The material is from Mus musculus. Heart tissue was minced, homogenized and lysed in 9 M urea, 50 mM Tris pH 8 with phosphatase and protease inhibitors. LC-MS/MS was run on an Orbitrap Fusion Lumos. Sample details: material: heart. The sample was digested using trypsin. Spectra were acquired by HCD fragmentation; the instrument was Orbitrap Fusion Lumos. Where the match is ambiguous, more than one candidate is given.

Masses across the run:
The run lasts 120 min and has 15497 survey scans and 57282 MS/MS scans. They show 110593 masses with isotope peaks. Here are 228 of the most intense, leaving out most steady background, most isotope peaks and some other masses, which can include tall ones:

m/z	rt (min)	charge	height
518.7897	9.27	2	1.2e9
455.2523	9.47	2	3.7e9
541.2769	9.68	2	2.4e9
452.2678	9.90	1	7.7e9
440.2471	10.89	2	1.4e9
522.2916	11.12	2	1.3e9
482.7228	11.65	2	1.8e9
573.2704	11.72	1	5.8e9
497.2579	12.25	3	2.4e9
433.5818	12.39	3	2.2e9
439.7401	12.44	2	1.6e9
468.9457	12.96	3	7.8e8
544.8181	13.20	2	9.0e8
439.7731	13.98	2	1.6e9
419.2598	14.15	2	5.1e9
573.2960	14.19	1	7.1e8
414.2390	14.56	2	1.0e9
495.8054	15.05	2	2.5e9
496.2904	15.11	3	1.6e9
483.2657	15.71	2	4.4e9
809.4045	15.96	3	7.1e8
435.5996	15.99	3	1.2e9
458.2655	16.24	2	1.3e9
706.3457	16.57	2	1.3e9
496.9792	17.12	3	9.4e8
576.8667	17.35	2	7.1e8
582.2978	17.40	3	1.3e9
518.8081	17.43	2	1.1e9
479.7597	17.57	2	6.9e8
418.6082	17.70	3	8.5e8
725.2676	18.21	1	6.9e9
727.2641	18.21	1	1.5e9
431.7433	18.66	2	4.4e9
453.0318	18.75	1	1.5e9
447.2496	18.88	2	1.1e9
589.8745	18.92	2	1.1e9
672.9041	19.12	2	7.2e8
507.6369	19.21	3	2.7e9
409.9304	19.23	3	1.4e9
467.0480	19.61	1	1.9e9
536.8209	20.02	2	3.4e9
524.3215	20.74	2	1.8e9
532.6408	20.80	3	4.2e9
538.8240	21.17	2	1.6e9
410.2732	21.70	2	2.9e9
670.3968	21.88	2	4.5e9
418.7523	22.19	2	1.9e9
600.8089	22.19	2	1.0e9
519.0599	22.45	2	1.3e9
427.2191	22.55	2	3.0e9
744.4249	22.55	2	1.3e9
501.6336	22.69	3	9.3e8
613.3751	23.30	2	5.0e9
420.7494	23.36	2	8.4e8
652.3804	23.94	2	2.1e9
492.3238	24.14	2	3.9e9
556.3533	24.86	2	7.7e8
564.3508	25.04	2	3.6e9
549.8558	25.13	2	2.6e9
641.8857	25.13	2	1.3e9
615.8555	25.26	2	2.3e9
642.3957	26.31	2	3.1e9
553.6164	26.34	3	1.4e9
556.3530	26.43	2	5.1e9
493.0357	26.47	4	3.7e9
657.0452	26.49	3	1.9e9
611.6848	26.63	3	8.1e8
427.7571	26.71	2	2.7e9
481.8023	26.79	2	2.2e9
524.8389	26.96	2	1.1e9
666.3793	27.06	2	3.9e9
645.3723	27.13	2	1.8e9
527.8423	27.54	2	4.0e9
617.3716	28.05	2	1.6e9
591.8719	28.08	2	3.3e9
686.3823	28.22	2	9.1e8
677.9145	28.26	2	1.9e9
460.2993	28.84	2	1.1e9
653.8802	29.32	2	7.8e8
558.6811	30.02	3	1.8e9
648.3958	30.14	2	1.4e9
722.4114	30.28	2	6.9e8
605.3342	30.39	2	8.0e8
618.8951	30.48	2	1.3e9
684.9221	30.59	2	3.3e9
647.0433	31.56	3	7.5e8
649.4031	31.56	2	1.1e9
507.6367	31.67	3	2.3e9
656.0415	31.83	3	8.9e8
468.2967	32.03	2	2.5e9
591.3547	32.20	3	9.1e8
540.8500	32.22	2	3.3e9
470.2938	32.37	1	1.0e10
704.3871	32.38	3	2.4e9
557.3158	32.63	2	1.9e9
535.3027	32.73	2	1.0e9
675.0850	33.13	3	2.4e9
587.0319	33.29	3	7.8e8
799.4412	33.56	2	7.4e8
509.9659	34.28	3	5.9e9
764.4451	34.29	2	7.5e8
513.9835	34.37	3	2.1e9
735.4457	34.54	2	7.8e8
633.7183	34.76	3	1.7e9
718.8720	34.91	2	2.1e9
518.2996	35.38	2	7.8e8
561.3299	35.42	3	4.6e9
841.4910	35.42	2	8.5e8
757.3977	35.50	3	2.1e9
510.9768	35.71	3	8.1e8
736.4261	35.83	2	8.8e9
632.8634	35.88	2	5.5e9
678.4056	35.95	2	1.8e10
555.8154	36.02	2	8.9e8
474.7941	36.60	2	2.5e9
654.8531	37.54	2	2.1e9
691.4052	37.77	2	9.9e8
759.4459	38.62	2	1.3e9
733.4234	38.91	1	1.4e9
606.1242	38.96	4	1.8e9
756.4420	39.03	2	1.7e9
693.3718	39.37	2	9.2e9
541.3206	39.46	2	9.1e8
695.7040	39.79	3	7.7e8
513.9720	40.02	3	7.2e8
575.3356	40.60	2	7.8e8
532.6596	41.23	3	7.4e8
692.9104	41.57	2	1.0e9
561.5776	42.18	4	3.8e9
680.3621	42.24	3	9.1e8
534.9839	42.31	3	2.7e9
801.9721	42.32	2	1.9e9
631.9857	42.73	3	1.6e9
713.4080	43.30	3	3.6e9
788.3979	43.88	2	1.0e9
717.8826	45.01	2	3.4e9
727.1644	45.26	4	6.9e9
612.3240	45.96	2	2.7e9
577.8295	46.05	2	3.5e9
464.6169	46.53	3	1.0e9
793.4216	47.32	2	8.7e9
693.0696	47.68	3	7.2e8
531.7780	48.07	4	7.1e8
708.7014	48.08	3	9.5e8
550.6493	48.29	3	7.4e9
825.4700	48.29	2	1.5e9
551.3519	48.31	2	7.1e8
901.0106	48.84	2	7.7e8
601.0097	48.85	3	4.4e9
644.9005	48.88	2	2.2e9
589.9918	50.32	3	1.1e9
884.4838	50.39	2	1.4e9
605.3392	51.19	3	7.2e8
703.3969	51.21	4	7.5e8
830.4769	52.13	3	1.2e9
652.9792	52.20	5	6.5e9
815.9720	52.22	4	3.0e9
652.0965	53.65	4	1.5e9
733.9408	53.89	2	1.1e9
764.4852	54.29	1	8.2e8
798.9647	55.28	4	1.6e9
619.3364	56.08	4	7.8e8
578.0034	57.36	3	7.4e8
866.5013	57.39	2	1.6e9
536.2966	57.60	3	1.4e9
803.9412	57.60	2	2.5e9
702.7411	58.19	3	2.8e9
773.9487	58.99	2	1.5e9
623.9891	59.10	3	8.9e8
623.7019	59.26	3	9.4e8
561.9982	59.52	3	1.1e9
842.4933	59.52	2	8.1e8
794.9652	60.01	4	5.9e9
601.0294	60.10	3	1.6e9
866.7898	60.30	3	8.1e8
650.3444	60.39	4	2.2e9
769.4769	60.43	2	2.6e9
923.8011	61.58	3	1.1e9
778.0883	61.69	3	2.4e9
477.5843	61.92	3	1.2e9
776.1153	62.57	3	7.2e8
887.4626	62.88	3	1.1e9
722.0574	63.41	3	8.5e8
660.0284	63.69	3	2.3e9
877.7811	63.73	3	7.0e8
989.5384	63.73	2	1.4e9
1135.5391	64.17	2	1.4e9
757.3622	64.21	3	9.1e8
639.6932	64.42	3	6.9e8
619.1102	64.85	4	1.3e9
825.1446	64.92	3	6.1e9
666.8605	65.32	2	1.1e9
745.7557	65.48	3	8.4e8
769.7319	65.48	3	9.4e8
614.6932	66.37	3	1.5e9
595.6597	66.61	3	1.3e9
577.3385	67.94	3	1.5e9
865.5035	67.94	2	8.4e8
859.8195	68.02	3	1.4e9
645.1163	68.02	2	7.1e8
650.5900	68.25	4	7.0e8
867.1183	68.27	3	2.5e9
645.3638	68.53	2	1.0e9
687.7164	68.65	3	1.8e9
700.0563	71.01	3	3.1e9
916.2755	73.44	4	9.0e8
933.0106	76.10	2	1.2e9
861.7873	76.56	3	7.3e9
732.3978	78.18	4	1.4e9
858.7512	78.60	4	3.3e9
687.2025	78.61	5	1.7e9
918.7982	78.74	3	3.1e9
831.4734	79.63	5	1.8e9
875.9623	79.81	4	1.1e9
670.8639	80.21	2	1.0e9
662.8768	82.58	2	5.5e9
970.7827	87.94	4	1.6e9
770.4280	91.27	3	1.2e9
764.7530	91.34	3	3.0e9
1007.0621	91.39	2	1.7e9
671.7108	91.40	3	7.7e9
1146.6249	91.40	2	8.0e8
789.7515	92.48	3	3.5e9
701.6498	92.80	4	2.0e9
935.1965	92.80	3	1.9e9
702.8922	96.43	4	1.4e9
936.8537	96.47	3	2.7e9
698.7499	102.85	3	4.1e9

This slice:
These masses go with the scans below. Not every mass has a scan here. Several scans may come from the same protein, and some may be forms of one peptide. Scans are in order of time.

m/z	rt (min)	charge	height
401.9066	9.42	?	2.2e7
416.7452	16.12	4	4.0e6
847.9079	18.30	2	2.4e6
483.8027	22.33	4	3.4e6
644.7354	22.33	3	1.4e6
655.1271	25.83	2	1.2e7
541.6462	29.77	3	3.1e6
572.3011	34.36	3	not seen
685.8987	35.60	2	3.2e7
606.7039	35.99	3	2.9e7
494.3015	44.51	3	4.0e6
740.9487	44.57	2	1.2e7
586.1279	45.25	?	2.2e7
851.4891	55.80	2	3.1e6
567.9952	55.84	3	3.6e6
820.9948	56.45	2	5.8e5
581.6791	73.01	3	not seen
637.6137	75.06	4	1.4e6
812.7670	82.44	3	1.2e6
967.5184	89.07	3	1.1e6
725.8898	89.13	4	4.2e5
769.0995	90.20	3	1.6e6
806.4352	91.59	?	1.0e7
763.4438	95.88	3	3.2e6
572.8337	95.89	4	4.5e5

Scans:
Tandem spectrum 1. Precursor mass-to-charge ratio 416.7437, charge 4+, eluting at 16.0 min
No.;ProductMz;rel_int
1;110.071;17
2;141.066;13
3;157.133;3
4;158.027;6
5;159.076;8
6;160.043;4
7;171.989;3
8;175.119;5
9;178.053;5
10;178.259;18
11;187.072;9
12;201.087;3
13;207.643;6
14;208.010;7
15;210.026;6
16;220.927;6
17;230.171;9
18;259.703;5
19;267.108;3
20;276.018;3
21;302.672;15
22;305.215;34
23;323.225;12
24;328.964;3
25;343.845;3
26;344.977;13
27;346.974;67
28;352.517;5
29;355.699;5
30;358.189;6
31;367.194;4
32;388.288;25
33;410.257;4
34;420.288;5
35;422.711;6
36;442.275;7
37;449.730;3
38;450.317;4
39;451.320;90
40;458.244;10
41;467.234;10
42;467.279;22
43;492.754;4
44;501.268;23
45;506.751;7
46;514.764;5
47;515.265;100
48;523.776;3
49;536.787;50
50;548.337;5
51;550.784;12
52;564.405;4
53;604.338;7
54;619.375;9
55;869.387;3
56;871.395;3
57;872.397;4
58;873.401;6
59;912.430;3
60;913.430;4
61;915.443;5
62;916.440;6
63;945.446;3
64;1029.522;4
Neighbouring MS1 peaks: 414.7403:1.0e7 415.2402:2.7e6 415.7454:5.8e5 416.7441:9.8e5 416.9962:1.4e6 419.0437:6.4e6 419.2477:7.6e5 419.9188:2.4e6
What each peak is: 451.320 (y1 +K(+304.21)) | 564.405 (y2 +I) | 442.275 (b1 +(+304.21)-H) | 458.244 (b5^2+) | 1029.522 (b6 +N) | 515.265 (b6^2+) | 343.845 (b6^3+) | 550.784 (b7^2+ +A) | 355.699 (b3-NH3^2+) | 449.730 (b5-NH3^2+) | 506.751 (b6-NH3^2+) | 110.071 (imm. H) | 305.215 (cleaved tag)
Potential peptides:
#1 (+304.21)-HREMGNAIK(+304.21), probability 0.95
Protein: Caveolae-associated protein 4 (Cavin4, A2AMM0)

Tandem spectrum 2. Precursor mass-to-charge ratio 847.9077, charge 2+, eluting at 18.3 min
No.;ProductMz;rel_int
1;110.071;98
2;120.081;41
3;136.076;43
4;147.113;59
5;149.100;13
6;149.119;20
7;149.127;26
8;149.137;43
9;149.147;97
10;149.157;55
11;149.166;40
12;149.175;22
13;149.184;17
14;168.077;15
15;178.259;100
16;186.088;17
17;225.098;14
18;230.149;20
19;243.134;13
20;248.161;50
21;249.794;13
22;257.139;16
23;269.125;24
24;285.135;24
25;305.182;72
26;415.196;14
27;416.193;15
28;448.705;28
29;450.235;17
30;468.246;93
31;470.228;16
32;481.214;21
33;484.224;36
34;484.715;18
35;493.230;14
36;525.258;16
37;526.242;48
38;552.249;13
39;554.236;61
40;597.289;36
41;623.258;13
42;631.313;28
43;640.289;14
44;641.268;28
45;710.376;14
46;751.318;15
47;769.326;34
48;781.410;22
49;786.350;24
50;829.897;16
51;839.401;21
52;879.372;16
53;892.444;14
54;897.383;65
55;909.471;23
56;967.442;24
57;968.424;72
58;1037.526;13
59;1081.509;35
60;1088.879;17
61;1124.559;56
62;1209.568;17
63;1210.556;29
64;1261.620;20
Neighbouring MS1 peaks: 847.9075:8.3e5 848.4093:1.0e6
What each peak is: no ion series assigned
Potential peptides: no confident match

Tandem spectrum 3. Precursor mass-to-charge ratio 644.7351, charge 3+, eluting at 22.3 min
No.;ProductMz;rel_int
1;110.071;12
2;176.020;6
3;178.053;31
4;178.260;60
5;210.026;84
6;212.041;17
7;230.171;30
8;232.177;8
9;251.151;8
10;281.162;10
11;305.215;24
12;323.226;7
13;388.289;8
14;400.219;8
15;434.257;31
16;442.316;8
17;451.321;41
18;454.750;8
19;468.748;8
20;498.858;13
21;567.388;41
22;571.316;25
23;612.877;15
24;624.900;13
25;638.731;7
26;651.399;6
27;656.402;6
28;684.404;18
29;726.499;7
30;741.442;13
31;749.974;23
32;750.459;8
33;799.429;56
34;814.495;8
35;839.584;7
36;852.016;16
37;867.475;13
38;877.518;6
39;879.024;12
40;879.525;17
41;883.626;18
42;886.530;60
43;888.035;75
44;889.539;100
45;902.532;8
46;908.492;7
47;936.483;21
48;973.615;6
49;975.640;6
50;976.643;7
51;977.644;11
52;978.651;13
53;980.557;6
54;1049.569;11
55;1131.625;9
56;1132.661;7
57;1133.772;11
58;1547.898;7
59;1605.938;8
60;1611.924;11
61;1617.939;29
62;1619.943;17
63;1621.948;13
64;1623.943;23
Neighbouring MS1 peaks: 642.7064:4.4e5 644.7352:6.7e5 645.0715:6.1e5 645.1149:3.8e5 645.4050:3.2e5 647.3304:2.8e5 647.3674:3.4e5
What each peak is: 451.321 (y1 +K(+304.21)) | 883.626 (y2 +K(+304.21)) | 442.316 (y2^2+) | 498.858 (y3^2+ +I) | 1133.772 (y4 +H) | 567.388 (y4^2+) | 624.900 (y5^2+ +D) | 749.974 (y7^2+ +HI) | 434.257 (b1 +(+304.21)-E) | 571.316 (b2 +H) | 684.404 (b3 +I) | 799.429 (b4 +D) | 400.219 (b4^2+) | 936.483 (b5 +H) | 468.748 (b5^2+) | 1049.569 (b6 +I) | 741.442 (b7^2+ +K(+304.21)) | 656.402 (a3) | 908.492 (a5) | 638.731 (p-H2O^3+) | 110.071 (imm. H) | 305.215 (cleaved tag)
Potential peptides:
#1 (+304.21)-EHIDHIK(+304.21)K(+304.21), probability 0.99
Protein: Caveolae-associated protein 4 (Cavin4, A2AMM0)

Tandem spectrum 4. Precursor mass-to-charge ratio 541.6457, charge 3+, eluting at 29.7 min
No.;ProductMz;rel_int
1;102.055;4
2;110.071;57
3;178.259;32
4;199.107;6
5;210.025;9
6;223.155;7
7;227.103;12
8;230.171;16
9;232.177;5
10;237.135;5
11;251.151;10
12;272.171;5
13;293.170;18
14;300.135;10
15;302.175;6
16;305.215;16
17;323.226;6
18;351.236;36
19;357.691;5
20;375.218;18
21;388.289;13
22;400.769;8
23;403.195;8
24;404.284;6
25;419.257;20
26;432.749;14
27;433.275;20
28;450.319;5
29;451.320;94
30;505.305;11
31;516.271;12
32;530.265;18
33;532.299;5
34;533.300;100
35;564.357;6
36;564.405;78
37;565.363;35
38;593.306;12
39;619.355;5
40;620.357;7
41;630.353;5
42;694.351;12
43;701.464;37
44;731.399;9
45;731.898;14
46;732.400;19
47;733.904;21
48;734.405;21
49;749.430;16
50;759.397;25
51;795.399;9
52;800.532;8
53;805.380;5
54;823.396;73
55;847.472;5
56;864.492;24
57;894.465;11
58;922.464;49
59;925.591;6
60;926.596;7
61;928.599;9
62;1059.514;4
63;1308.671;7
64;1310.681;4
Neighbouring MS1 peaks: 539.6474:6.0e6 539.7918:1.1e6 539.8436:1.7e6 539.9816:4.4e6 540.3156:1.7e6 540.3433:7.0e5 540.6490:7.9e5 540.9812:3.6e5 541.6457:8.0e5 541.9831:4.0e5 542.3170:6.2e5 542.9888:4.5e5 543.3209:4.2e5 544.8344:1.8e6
What each peak is: 451.320 (y1 +K(+304.21)) | 564.405 (y2 +L) | 701.464 (y3 +H) | 351.236 (y3^2+) | 800.532 (y4 +V) | 400.769 (y4^2+) | 433.275 (b1 +(+304.21)-Q) | 593.306 (b2 +C(+57.02)) | 694.351 (b3 +T) | 823.396 (b4 +E) | 922.464 (b5 +V) | 1059.514 (b6 +H) | 530.265 (b6^2+) | 805.380 (b4-H2O) | 795.399 (a4) | 894.465 (a5) | 223.155 (internal HL-CO) | 237.135 (internal VH) | 251.151 (internal HL) | 102.055 (imm. E) | 110.071 (imm. H) | 305.215 (cleaved tag)
Potential peptides:
#1 (+304.21)-QC(+57.02)TEVHLK(+304.21), probability 0.99
Protein: Protein argonaute-2 (Ago2, Q8CJG0)

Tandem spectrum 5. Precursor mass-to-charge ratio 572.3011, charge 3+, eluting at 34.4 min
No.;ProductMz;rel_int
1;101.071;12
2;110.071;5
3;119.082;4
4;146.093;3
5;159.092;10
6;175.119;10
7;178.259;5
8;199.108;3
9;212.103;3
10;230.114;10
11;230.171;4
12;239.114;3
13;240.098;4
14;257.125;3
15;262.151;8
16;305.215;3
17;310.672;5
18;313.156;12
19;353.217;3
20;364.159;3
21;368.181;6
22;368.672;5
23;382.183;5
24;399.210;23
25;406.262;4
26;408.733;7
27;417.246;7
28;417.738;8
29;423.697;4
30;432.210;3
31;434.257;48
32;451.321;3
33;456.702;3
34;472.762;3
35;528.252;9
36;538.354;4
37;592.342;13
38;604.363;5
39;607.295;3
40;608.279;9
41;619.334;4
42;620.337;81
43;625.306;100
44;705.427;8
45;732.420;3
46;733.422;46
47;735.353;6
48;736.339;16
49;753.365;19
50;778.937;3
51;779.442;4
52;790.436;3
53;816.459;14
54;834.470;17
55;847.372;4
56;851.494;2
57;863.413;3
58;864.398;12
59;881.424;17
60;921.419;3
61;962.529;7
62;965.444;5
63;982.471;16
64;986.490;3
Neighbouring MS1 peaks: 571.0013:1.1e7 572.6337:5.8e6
What each peak is: 175.119 (y1 +R) | 262.151 (y2 +S) | 399.210 (y3 +H) | 528.252 (y4 +E) | 625.306 (y5 +P) | 313.156 (y5^2+) | 753.365 (y6 +Q) | 881.424 (y7 +Q) | 982.471 (y8 +T) | 434.257 (b1 +(+304.21)-E) | 620.337 (b2 +W) | 733.422 (b3 +L) | 834.470 (b4 +T) | 962.529 (b5 +Q) | 382.183 (y3-NH3) | 607.295 (y5-H2O) | 608.279 (y5-NH3) | 735.353 (y6-H2O) | 736.339 (y6-NH3) | 368.181 (y6-H2O^2+) | 368.672 (y6-NH3^2+) | 863.413 (y7-H2O) | 864.398 (y7-NH3) | 432.210 (y7-H2O^2+) | 965.444 (y8-NH3) | 816.459 (b4-H2O) | 406.262 (a1) | 592.342 (a2) | 705.427 (a3) | 212.103 (internal TQ-H2O) | 230.114 (internal TQ) | 257.125 (internal QQ) | 364.159 (internal PEH) | 101.071 (imm. Q) | 110.071 (imm. H) | 159.092 (imm. W) | 305.215 (cleaved tag)
Potential peptides:
#1 (+304.21)-EWLTQQPEHSR, probability 0.99
Protein: ATP-dependent RNA helicase SUPV3L1, mitochondrial (Supv3l1, Q80YD1)

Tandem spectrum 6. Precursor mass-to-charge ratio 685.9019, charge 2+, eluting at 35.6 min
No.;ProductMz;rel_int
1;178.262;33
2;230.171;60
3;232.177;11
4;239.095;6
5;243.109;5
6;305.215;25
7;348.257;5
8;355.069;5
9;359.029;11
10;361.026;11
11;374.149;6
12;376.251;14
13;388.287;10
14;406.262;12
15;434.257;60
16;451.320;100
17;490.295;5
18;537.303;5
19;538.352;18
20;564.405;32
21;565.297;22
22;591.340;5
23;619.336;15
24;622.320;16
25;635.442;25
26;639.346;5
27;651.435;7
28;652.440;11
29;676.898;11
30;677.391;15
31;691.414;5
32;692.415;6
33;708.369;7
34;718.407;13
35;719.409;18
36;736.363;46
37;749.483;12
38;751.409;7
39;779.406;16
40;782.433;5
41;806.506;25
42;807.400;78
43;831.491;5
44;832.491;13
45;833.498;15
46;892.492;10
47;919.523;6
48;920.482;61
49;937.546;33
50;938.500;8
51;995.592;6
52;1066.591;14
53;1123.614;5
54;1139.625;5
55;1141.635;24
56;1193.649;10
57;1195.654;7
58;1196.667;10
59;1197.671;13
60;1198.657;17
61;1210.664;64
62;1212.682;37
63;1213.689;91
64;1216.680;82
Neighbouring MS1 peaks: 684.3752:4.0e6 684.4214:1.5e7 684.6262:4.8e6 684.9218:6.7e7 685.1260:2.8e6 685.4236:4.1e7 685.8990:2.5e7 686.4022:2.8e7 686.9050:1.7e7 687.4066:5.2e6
Against scan 1, this peptide measures about 293.16 Da lighter. Shared peaks include that scan's y1 and y2. Moved by the same mass: scan 1's b6 to 736.363 (b4 here).
What each peak is: 451.320 (y1 +K(+304.21)) | 564.405 (y2 +I) | 635.442 (y3 +A) | 749.483 (y4 +N) | 806.506 (y5 +G) | 937.546 (y6 +M) | 434.257 (b1 +(+304.21)-E) | 565.297 (b2 +M) | 622.320 (b3 +G) | 736.363 (b4 +N) | 807.400 (b5 +A) | 920.482 (b6 +I) | 406.262 (a1) | 537.303 (a2) | 708.369 (a4) | 779.406 (a5) | 892.492 (a6) | 676.898 (p-H2O^2+) | 677.391 (p-NH3^2+) | 243.109 (internal GNA) | 374.149 (internal MGNA) | 305.215 (cleaved tag)
Potential peptides:
#1 (+304.21)-EMGNAIK(+304.21), probability 0.99
Protein: Caveolae-associated protein 4 (Cavin4, A2AMM0)

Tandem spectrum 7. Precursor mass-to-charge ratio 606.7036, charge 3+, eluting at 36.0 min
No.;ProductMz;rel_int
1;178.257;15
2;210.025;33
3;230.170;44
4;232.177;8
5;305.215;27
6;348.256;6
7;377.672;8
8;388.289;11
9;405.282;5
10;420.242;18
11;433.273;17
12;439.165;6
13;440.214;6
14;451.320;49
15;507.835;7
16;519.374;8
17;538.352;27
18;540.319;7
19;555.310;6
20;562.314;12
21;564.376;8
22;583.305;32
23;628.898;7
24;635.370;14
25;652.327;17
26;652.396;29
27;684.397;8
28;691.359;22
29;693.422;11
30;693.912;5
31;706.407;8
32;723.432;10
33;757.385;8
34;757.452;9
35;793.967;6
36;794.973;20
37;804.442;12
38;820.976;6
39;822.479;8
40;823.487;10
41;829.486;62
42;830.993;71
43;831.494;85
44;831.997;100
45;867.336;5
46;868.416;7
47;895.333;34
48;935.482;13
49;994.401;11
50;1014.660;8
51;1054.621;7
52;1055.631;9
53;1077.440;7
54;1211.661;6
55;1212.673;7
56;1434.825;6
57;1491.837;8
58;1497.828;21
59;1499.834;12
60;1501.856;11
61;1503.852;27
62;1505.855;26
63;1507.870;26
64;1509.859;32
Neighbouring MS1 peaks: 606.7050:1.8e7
What each peak is: 451.320 (y1 +K(+304.21)) | 1014.660 (y3 +MK(+304.21)) | 507.835 (y3^2+) | 564.376 (y4^2+ +I) | 628.898 (y5^2+ +E) | 693.422 (y6^2+ +E) | 433.273 (b1 +(+304.21)-Q) | 562.314 (b2 +E) | 691.359 (b3 +E) | 804.442 (b4 +I) | 935.482 (b5 +M) | 684.397 (b6^2+ +K(+304.21)) | 405.282 (a1) | 305.215 (cleaved tag)
Potential peptides:
#1 (+304.21)-QEEIMK(+304.21)K(+304.21), probability 0.99
Protein: Caveolae-associated protein 4 (Cavin4, A2AMM0)

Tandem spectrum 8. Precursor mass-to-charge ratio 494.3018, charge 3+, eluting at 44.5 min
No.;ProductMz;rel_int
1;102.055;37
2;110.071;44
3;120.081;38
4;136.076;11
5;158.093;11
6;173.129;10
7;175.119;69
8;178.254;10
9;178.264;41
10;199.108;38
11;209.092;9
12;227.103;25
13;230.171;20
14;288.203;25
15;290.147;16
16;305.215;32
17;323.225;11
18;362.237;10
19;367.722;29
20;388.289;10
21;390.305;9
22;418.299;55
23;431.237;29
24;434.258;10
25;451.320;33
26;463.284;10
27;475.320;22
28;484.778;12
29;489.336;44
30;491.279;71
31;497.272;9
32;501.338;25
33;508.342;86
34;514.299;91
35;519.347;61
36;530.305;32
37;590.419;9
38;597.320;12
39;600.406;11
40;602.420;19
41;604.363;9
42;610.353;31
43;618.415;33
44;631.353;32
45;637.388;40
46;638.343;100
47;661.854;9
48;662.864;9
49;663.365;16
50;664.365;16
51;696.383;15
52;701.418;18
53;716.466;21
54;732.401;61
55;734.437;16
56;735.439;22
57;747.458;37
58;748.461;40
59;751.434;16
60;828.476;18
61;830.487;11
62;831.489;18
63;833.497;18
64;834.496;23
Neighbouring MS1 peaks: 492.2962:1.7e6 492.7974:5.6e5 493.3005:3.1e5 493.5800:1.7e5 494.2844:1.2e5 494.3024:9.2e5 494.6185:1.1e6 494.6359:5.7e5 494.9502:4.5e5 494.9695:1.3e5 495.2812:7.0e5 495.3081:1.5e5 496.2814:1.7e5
What each peak is: 451.320 (y1 +K(+304.21)) | 508.342 (y2 +G) | 637.388 (y3 +E) | 734.437 (y4 +P) | 367.722 (y4^2+) | 418.299 (b1 +(+304.21)-L) | 519.347 (b2 +T) | 618.415 (b3 +V) | 747.458 (b4 +E) | 501.338 (b2-H2O) | 600.406 (b3-H2O) | 390.305 (a1) | 590.419 (a3) | 102.055 (imm. E) | 305.215 (cleaved tag)
Potential peptides:
#1 (+304.21)-LTVEPEGK(+304.21), probability 0.99
Protein: ATP-dependent RNA helicase SUPV3L1, mitochondrial (Supv3l1, Q80YD1)

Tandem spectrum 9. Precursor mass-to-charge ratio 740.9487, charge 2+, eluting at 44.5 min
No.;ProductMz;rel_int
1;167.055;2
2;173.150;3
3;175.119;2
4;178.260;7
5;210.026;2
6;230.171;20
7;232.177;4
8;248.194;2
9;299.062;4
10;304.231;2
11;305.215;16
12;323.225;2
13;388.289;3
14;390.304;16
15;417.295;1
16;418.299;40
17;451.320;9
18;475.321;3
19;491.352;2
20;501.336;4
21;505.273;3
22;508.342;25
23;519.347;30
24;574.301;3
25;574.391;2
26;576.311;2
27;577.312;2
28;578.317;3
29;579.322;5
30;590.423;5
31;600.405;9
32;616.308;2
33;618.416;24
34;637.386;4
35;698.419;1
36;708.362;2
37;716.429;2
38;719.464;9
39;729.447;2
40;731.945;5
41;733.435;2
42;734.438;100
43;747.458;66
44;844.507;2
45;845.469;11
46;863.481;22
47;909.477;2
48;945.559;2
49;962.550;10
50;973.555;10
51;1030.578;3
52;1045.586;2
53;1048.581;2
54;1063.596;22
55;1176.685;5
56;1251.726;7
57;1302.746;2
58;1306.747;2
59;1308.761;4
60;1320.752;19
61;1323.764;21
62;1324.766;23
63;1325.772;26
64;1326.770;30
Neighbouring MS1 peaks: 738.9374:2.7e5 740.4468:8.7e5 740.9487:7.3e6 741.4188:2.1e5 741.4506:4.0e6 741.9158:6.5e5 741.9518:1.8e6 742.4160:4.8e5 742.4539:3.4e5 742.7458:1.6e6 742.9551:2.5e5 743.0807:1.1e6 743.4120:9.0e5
Same neutral mass as scan 8, in a different charge state and at about the same time. Shared peaks include that scan's b1, b2, b3, b4, y1, y2, y3 and y4.
What each peak is: 451.320 (y1 +K(+304.21)) | 508.342 (y2 +G) | 637.386 (y3 +E) | 734.438 (y4 +P) | 863.481 (y5 +E) | 962.550 (y6 +V) | 1063.596 (y7 +T) | 418.299 (b1 +(+304.21)-L) | 519.347 (b2 +T) | 618.416 (b3 +V) | 747.458 (b4 +E) | 844.507 (b5 +P) | 973.555 (b6 +E) | 1030.578 (b7 +G) | 716.429 (y4-H2O) | 845.469 (y5-H2O) | 1045.586 (y7-H2O) | 501.336 (b2-H2O) | 600.405 (b3-H2O) | 729.447 (b4-H2O) | 390.304 (a1) | 491.352 (a2) | 590.423 (a3) | 719.464 (a4) | 945.559 (a6) | 731.945 (p-H2O^2+) | 305.215 (cleaved tag)
Potential peptides:
#1 (+304.21)-LTVEPEGK(+304.21), probability 0.99
Protein: ATP-dependent RNA helicase SUPV3L1, mitochondrial (Supv3l1, Q80YD1)

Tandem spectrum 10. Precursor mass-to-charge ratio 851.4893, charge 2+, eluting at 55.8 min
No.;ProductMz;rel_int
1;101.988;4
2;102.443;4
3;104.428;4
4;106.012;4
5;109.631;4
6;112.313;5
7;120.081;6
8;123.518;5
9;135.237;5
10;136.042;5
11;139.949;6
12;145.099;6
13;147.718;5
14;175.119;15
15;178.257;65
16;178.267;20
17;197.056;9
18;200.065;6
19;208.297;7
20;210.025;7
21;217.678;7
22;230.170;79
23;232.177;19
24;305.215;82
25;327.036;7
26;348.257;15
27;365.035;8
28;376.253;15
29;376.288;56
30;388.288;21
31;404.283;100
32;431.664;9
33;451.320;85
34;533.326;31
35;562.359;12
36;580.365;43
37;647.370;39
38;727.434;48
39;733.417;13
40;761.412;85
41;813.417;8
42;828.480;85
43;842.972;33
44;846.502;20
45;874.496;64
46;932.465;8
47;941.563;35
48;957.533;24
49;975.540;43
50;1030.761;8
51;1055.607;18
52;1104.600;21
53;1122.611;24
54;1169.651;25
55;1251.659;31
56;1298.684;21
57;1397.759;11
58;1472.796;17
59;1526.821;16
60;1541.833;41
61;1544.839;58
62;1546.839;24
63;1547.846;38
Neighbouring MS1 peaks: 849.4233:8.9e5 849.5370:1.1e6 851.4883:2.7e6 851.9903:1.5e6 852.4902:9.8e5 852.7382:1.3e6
What each peak is: 451.320 (y1 +K(+304.21)) | 580.365 (y2 +E) | 727.434 (y3 +F) | 828.480 (y4 +T) | 941.563 (y5 +L) | 1055.607 (y6 +N) | 1169.651 (y7 +N) | 1298.684 (y8 +E) | 404.283 (b1 +(+304.21)-V) | 533.326 (b2 +E) | 647.370 (b3 +N) | 761.412 (b4 +N) | 874.496 (b5 +L) | 975.540 (b6 +T) | 1122.611 (b7 +F) | 1251.659 (b8 +E) | 957.533 (b6-H2O) | 1104.600 (b7-H2O) | 376.288 (a1) | 733.417 (a4) | 846.502 (a5) | 842.972 (p-NH3^2+) | 120.081 (imm. F) | 305.215 (cleaved tag)
Potential peptides:
#1 (+304.21)-VENNLTFEK(+304.21), probability 0.99
Protein: Leukocyte elastase inhibitor (Serpinb9, O08797)

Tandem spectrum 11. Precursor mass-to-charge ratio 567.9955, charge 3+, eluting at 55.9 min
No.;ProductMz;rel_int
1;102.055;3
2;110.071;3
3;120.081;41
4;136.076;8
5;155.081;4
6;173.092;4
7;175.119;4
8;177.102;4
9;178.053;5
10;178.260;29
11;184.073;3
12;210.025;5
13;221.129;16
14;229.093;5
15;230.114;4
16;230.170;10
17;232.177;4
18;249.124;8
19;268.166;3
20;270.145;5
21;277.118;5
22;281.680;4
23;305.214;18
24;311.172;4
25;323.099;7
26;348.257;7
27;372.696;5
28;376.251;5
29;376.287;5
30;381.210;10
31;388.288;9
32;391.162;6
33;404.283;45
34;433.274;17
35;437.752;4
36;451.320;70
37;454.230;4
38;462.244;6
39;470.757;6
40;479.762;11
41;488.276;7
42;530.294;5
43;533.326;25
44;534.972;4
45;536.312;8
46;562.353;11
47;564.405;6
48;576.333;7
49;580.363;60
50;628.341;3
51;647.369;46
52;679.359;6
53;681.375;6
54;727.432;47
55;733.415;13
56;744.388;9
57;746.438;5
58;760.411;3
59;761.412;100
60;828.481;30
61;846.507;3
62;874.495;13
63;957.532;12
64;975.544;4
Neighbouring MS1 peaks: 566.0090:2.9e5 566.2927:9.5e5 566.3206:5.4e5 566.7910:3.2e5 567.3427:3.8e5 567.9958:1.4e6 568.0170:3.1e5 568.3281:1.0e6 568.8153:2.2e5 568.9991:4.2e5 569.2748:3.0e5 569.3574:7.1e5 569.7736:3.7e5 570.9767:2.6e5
Same neutral mass as scan 10, in a different charge state and at about the same time. Shared peaks include scan 10's b3, b4, b5, b6, y1, y2, y3 and y4.
What each peak is: 451.320 (y1 +K(+304.21)) | 580.363 (y2 +E) | 727.432 (y3 +F) | 828.481 (y4 +T) | 404.283 (b1 +(+304.21)-V) | 533.326 (b2 +E) | 647.369 (b3 +N) | 761.412 (b4 +N) | 874.495 (b5 +L) | 975.544 (b6 +T) | 562.353 (y2-H2O) | 281.680 (y2-H2O^2+) | 744.388 (b4-NH3) | 957.532 (b6-H2O) | 376.287 (a1) | 733.415 (a4) | 846.507 (a5) | 221.129 (internal TF-CO) | 229.093 (internal NN) | 249.124 (internal TF) | 277.118 (internal FE) | 102.055 (imm. E) | 120.081 (imm. F) | 305.214 (cleaved tag)
Potential peptides:
#1 (+304.21)-VENNLTFEK(+304.21), probability 0.99
Protein: Leukocyte elastase inhibitor (Serpinb9, O08797)

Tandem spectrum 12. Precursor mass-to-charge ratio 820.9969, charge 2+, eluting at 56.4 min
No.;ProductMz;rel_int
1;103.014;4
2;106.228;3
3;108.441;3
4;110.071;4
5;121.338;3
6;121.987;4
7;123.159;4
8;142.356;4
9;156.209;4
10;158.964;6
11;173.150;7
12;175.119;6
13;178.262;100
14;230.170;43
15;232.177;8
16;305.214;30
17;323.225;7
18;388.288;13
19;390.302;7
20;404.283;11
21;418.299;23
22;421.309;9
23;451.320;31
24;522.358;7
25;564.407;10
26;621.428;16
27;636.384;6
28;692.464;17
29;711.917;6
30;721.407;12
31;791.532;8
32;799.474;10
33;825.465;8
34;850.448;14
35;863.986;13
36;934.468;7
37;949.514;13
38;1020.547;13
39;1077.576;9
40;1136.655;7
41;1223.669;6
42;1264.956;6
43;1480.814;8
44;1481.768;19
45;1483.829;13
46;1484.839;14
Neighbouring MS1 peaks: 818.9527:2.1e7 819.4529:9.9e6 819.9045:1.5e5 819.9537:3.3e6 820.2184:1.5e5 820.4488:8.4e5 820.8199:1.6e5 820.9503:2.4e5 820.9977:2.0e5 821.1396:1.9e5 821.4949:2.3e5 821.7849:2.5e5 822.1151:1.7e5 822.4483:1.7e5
What each peak is: 451.320 (y1 +K(+304.21)) | 564.407 (y2 +L) | 621.428 (y3 +G) | 692.464 (y4 +A) | 791.532 (y5 +V) | 1136.655 (y8 +SEE) | 418.299 (b1 +(+304.21)-L) | 721.407 (b4 +SSE) | 850.448 (b5 +E) | 949.514 (b6 +V) | 1020.547 (b7 +A) | 1077.576 (b8 +G) | 390.302 (a1) | 305.214 (cleaved tag)
Potential peptides:
#1 (+304.21)-LSSEEVAGLK(+304.21), probability 0.90
Protein: tRNA (uracil-5-)-methyltransferase homolog A (Trmt2a, Q8BNV1)

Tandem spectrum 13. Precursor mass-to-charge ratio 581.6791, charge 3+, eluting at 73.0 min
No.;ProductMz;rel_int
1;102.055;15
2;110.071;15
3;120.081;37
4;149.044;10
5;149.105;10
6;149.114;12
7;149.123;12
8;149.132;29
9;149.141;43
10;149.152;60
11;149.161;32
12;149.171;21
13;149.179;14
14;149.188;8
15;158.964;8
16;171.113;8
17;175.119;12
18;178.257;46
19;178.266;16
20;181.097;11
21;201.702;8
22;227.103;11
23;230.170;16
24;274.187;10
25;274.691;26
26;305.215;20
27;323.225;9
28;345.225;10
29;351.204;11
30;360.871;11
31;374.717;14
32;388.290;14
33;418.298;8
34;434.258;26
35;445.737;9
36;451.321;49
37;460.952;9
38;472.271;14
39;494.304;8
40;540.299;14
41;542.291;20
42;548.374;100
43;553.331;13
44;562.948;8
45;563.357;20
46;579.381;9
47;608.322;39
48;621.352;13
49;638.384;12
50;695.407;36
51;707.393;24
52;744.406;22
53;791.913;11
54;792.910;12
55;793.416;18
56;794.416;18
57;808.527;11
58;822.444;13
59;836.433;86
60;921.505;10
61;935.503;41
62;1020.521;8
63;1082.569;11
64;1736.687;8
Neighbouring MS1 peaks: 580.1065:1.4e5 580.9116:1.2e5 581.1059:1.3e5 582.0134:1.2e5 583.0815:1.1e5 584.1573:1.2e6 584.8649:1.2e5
What each peak is: 451.321 (y1 +K(+304.21)) | 548.374 (y2 +P) | 274.691 (y2^2+) | 808.527 (y4 +FL) | 608.322 (b3 +(+304.21)-STD) | 707.393 (b4 +V) | 836.433 (b5 +E) | 935.503 (b6 +V) | 1082.569 (b7 +F) | 102.055 (imm. E) | 120.081 (imm. F) | 305.215 (cleaved tag)
Potential peptides:
#1 (+304.21)-STDVEVFLPK(+304.21), probability 0.99
Protein: Leukocyte elastase inhibitor (Serpinb9, O08797)

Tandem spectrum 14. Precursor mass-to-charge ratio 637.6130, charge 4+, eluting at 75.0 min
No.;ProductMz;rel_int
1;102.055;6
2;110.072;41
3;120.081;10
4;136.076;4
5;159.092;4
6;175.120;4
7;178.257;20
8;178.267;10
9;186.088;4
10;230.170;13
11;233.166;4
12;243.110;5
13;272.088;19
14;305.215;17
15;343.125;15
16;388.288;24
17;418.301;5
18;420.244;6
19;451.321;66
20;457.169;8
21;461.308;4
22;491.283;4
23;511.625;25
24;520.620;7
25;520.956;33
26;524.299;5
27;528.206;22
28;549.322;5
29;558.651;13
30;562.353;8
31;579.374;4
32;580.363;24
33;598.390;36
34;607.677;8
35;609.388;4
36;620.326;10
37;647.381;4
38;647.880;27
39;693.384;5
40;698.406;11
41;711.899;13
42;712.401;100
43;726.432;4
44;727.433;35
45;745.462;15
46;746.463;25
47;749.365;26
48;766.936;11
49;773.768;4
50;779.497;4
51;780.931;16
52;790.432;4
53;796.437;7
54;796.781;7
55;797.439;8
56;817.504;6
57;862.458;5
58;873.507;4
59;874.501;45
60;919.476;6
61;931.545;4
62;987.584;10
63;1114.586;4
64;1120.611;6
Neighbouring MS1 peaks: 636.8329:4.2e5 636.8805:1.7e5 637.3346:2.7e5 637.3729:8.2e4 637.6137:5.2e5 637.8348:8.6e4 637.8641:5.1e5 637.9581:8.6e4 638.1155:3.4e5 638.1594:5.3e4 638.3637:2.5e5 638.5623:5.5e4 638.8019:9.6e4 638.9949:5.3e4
What each peak is: 451.321 (y1 +K(+304.21)) | 580.363 (y2 +E) | 727.433 (y3 +F) | 874.501 (y4 +F) | 987.584 (y5 +L) | 420.244 (b1 +(+304.21)-D) | 491.283 (b2 +A) | 620.326 (b3 +E) | 749.365 (b4 +E) | 647.880 (b6^2+ +IK(+304.21)) | 712.401 (b7^2+ +E) | 780.931 (b8^2+ +H) | 520.956 (b8^3+) | 558.651 (b9^3+ +L) | 607.677 (b10^3+ +F) | 562.353 (y2-H2O) | 102.055 (imm. E) | 110.072 (imm. H) | 120.081 (imm. F) | 305.215 (cleaved tag)
Potential peptides:
#1 (+304.21)-DAEEIK(+304.21)EHLFFEK(+304.21), probability 0.99
Protein: Ribosomal protein S6 kinase alpha-5 (Rps6ka5, Q8C050)

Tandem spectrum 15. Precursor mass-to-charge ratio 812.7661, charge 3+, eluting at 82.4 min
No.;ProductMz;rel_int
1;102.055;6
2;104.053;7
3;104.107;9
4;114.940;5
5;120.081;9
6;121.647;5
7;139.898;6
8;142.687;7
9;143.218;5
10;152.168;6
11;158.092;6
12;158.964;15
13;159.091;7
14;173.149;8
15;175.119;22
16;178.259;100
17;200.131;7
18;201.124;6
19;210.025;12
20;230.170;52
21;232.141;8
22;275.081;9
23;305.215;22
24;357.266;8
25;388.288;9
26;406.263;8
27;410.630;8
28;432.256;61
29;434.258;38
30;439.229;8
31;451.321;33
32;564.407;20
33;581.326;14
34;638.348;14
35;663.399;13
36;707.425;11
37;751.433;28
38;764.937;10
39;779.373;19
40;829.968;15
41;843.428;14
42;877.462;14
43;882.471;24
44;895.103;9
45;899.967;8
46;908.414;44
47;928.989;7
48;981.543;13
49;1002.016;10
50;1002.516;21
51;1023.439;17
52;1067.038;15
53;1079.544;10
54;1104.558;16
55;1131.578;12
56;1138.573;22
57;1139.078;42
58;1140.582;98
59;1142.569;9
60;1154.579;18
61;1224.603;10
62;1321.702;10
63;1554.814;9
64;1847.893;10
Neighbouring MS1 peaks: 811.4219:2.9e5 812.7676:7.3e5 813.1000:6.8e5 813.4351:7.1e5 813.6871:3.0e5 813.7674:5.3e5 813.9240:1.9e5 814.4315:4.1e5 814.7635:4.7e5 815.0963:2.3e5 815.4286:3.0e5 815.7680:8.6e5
What each peak is: 175.119 (y1 +R) | 232.141 (y2 +G) | 432.256 (y4 +VT) | 779.373 (y7 +MTD) | 908.414 (y8 +E) | 1023.439 (y9 +D) | 1554.814 (y11 +VK(+304.21)) | 843.428 (y12^2+ +M) | 899.967 (y13^2+ +I) | 1002.016 (y15^2+ +FG) | 434.258 (b1 +(+304.21)-E) | 581.326 (b2 +F) | 638.348 (b3 +G) | 751.433 (b4 +I) | 882.471 (b5 +M) | 981.543 (b6 +V) | 707.425 (b7^2+ +K(+304.21)) | 764.937 (b8^2+ +D) | 1131.578 (b15^2+) | 158.092 (y1-NH3) | 406.263 (a1) | 102.055 (imm. E) | 104.053 (imm. M) | 120.081 (imm. F) | 305.215 (cleaved tag) | 1002.516 (y15^2+ 13C)
Potential peptides:
#1 (+304.21)-EFGIMVK(+304.21)DEMTDVTGR, probability 0.99
Protein: Protein argonaute-2 (Ago2, Q8CJG0)

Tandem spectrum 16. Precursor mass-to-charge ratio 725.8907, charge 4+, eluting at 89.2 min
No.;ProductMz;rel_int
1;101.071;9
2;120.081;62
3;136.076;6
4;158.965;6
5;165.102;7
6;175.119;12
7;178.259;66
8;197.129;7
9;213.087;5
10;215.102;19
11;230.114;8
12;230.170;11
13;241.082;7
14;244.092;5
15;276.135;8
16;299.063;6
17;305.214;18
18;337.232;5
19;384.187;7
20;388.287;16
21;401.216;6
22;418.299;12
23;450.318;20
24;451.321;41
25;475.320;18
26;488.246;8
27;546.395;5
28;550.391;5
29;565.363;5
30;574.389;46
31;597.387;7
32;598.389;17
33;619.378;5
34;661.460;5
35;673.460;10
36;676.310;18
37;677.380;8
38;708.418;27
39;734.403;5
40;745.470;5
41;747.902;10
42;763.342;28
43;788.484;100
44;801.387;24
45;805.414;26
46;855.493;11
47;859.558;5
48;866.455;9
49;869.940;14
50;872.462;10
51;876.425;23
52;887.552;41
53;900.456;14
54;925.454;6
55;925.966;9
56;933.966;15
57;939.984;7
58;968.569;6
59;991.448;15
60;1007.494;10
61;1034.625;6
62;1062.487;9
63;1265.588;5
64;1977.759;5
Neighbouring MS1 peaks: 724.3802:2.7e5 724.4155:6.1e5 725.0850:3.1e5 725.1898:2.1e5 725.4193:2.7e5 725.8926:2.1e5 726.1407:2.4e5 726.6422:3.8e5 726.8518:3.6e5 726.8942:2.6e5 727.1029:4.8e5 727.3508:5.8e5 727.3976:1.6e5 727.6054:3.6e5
What each peak is: 175.119 (y1 +R) | 401.216 (y3 +PE) | 488.246 (y4 +S) | 676.310 (y6 +GM) | 763.342 (y7 +S) | 876.425 (y8 +L) | 991.448 (y9 +D) | 1062.487 (y10 +A) | 747.902 (y11^2+ +K(+304.21)) | 805.414 (y12^2+ +D) | 869.940 (y13^2+ +E) | 933.966 (y14^2+ +Q) | 1007.494 (y15^2+ +F) | 418.299 (b1 +(+304.21)-L) | 475.320 (b2 +G) | 574.389 (b3 +V) | 673.460 (b4 +V) | 788.484 (b5 +D) | 887.552 (b6 +V) | 1034.625 (b7 +F) | 384.187 (y3-NH3) | 925.454 (y14-NH3^2+) | 546.395 (a3) | 859.558 (a6) | 215.102 (internal VD) | 276.135 (internal FQ) | 619.378 (internal DK(+304.21)A) | 677.380 (internal EDK(+304.21)) | 734.403 (internal DK(+304.21)AD) | 101.071 (imm. Q) | 120.081 (imm. F) | 305.214 (cleaved tag)
Potential peptides:
#1 (+304.21)-LGVVDVFQEDK(+304.21)ADLSGMSPER, probability 0.99
Protein: Leukocyte elastase inhibitor (Serpinb9, O08797)

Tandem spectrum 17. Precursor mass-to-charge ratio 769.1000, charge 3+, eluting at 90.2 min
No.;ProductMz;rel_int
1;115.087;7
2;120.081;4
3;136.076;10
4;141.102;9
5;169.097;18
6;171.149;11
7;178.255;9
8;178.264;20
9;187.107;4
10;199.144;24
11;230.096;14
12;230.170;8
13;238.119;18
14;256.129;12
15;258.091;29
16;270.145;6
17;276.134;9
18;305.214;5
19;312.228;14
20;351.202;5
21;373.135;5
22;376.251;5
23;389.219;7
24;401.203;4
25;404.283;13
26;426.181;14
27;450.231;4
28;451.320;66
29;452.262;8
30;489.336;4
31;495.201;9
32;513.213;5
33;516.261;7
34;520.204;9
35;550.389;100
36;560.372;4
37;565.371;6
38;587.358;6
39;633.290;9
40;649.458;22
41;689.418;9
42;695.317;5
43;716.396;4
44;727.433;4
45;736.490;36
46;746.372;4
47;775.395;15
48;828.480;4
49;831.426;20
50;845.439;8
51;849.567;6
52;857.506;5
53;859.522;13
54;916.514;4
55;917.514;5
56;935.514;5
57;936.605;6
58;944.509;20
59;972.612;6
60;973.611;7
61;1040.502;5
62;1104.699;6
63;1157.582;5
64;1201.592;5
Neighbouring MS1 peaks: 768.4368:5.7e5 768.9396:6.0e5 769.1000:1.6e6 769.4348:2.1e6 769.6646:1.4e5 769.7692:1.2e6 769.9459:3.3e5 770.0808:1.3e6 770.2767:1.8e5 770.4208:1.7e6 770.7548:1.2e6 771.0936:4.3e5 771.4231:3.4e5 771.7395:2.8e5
What each peak is: 451.320 (y1 +K(+304.21)) | 550.389 (y2 +V) | 649.458 (y3 +V) | 736.490 (y4 +S) | 849.567 (y5 +L) | 936.605 (y6 +S) | 1104.699 (y8 +PA) | 199.144 (b2 +VV) | 312.228 (b3 +I) | 587.358 (b5 +FQ) | 716.396 (b6 +E) | 831.426 (b7 +D) | 944.509 (b8 +I) | 1201.592 (b10 +PC(+57.02)) | 171.149 (a2) | 916.514 (a8) | 141.102 (internal PA-CO) | 169.097 (internal PA) | 187.107 (internal SV) | 230.096 (internal PC(+57.02)-CO) | 238.119 (internal PAS-H2O) | 256.129 (internal PAS) | 258.091 (internal PC(+57.02)) | 276.134 (internal FQ) | 373.135 (internal QED) | 389.219 (internal IFQ) | 426.181 (internal PC(+57.02)PA) | 513.213 (internal PC(+57.02)PAS) | 520.204 (internal FQED) | 120.081 (imm. F) | 305.214 (cleaved tag)
Potential peptides:
#1 VVIFQEDIPC(+57.02)PASLSVVK(+304.21), probability 0.99
Protein: Caveolae-associated protein 4 (Cavin4, A2AMM0)

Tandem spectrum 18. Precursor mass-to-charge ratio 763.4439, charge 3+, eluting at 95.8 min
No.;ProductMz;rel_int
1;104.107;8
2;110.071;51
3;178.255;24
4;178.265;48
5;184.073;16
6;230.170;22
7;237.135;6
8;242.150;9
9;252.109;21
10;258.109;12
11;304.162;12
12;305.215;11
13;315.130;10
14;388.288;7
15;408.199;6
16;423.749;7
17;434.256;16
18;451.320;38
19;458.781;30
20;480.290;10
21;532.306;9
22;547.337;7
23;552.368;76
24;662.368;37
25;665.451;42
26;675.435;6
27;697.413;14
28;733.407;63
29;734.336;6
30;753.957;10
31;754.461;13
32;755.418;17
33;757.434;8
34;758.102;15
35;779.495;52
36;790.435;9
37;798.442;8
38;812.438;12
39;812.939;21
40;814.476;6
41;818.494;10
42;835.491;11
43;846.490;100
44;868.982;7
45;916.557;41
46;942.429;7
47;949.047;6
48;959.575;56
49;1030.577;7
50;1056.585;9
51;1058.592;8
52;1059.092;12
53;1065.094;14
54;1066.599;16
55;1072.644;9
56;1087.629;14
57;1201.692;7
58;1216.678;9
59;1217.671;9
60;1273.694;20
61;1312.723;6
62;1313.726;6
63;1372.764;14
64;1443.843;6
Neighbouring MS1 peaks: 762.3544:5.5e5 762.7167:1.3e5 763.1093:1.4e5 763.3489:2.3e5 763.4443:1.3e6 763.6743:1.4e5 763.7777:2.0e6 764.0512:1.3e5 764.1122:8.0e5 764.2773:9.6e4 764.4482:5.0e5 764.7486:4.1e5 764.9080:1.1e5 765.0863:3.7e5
What each peak is: 451.320 (y1 +K(+304.21)) | 552.368 (y2 +T) | 665.451 (y3 +I) | 779.495 (y4 +N) | 916.557 (y5 +H) | 458.781 (y5^2+) | 1072.644 (y7 +GV) | 1201.692 (y8 +E) | 434.256 (b1 +(+304.21)-E) | 547.337 (b2 +L) | 662.368 (b3 +D) | 733.407 (b4 +A) | 846.490 (b5 +I) | 959.575 (b6 +I) | 1087.629 (b7 +Q) | 1216.678 (b8 +E) | 1273.694 (b9 +G) | 1372.764 (b10 +V) | 755.418 (b11^2+ +H) | 812.438 (b12^2+ +N) | 868.982 (b13^2+ +I) | 1312.723 (y9-NH3) | 818.494 (a5) | 757.434 (p-H2O^3+) | 237.135 (internal VH) | 242.150 (internal IQ) | 252.109 (internal HN) | 258.109 (internal QE) | 315.130 (internal QEG) | 408.199 (internal GVHN) | 110.071 (imm. H) | 305.215 (cleaved tag) | 812.939 (b12^2+ 13C) | 1217.671 (b8 13C) | 1313.726 (y9-NH3 13C)
Potential peptides:
#1 (+304.21)-ELDAIIQEGVHNITK(+304.21), probability 0.99
Protein: ATP-dependent RNA helicase SUPV3L1, mitochondrial (Supv3l1, Q80YD1)

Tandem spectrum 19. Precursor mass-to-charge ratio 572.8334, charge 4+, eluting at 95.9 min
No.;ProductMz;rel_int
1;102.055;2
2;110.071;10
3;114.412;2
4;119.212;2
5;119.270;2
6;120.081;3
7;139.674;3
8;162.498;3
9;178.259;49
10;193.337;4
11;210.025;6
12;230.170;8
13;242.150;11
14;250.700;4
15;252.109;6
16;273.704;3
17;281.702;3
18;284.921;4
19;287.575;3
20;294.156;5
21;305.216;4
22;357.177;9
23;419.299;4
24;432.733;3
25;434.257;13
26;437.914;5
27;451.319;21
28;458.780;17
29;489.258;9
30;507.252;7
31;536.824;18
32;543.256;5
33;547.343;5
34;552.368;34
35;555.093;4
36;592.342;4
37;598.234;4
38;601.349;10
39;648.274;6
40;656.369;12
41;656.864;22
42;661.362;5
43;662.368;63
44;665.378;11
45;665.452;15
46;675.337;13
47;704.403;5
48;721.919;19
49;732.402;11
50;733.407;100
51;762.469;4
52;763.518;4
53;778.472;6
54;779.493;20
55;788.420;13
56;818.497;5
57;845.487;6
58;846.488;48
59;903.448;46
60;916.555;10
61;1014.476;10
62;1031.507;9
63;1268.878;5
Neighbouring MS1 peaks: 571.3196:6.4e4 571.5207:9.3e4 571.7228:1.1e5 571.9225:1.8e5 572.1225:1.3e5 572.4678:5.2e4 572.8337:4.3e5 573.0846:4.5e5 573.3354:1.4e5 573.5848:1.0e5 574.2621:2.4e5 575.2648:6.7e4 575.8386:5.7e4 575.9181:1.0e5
Same neutral mass as scan 18, at another charge and at about the same time. Recurring here: scan 18's b4, b5, y1, y2, y3, y4, y5 and y5^2+.
What each peak is: 451.319 (y1 +K(+304.21)) | 552.368 (y2 +T) | 665.452 (y3 +I) | 779.493 (y4 +N) | 916.555 (y5 +H) | 458.780 (y5^2+) | 536.824 (y7^2+ +GV) | 601.349 (y8^2+ +E) | 665.378 (y9^2+ +Q) | 721.919 (y10^2+ +I) | 434.257 (b1 +(+304.21)-E) | 547.343 (b2 +L) | 662.368 (b3 +D) | 733.407 (b4 +A) | 846.488 (b5 +I) | 762.469 (y4-NH3) | 592.342 (y8-H2O^2+) | 656.369 (y9-H2O^2+) | 656.864 (y9-NH3^2+) | 818.497 (a5) | 242.150 (internal IQ) | 252.109 (internal HN) | 294.156 (internal GVH) | 102.055 (imm. E) | 110.071 (imm. H) | 305.216 (cleaved tag)
Potential peptides:
#1 (+304.21)-ELDAIIQEGVHNITK(+304.21), probability 0.99
Protein: ATP-dependent RNA helicase SUPV3L1, mitochondrial (Supv3l1, Q80YD1)

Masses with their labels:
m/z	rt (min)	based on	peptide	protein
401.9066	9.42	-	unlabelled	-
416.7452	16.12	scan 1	(+304.21)-HREMGNAIK(+304.21)	Cavin4
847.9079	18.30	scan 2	unlabelled	-
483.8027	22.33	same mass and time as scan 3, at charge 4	(+304.21)-EHIDHIK(+304.21)K(+304.21)	Cavin4
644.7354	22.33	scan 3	(+304.21)-EHIDHIK(+304.21)K(+304.21)	Cavin4
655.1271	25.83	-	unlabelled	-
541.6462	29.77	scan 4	(+304.21)-QC(+57.02)TEVHLK(+304.21)	Ago2
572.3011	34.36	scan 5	(+304.21)-EWLTQQPEHSR	Supv3l1
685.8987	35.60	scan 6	(+304.21)-EMGNAIK(+304.21)	Cavin4
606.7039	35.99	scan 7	(+304.21)-QEEIMK(+304.21)K(+304.21)	Cavin4
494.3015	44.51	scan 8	(+304.21)-LTVEPEGK(+304.21)	Supv3l1
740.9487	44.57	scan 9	(+304.21)-LTVEPEGK(+304.21)	Supv3l1
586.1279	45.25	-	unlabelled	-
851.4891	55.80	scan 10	(+304.21)-VENNLTFEK(+304.21)	Serpinb9
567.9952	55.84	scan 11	(+304.21)-VENNLTFEK(+304.21)	Serpinb9
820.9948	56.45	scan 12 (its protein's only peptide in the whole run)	(+304.21)-LSSEEVAGLK(+304.21)	Trmt2a (rests on one peptide)
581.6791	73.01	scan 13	(+304.21)-STDVEVFLPK(+304.21)	Serpinb9
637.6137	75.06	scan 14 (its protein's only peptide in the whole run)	(+304.21)-DAEEIK(+304.21)EHLFFEK(+304.21)	Rps6ka5 (rests on one peptide)
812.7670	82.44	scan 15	(+304.21)-EFGIMVK(+304.21)DEMTDVTGR	Ago2
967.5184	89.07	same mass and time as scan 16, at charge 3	(+304.21)-LGVVDVFQEDK(+304.21)ADLSGMSPER	Serpinb9
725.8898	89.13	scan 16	(+304.21)-LGVVDVFQEDK(+304.21)ADLSGMSPER	Serpinb9
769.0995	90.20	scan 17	VVIFQEDIPC(+57.02)PASLSVVK(+304.21)	Cavin4
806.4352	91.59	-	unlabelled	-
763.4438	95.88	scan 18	(+304.21)-ELDAIIQEGVHNITK(+304.21)	Supv3l1
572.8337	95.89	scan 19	(+304.21)-ELDAIIQEGVHNITK(+304.21)	Supv3l1

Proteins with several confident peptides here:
- Scans 1, 3, 6, 7 and 17: 5 peptides of Caveolae-associated protein 4 (Cavin4, A2AMM0). These scans cover residues 58-66, 121-127, 132-149 and 192-199 of its 362 residues.
- Scans 4 and 15: 2 peptides of Protein argonaute-2 (Ago2, Q8CJG0). These scans cover residues 397-412 and 462-469 of its 860 residues.
- Scans 5, 8, 9, 18 and 19: 3 peptides of ATP-dependent RNA helicase SUPV3L1, mitochondrial (Supv3l1, Q80YD1). These scans cover residues 260-267, 661-675 and 754-764 of its 779 residues.
- Scans 10, 11, 13 and 16: 3 peptides of Leukocyte elastase inhibitor (Serpinb9, O08797). These scans cover residues 242-250, 262-271 and 287-307 of its 374 residues.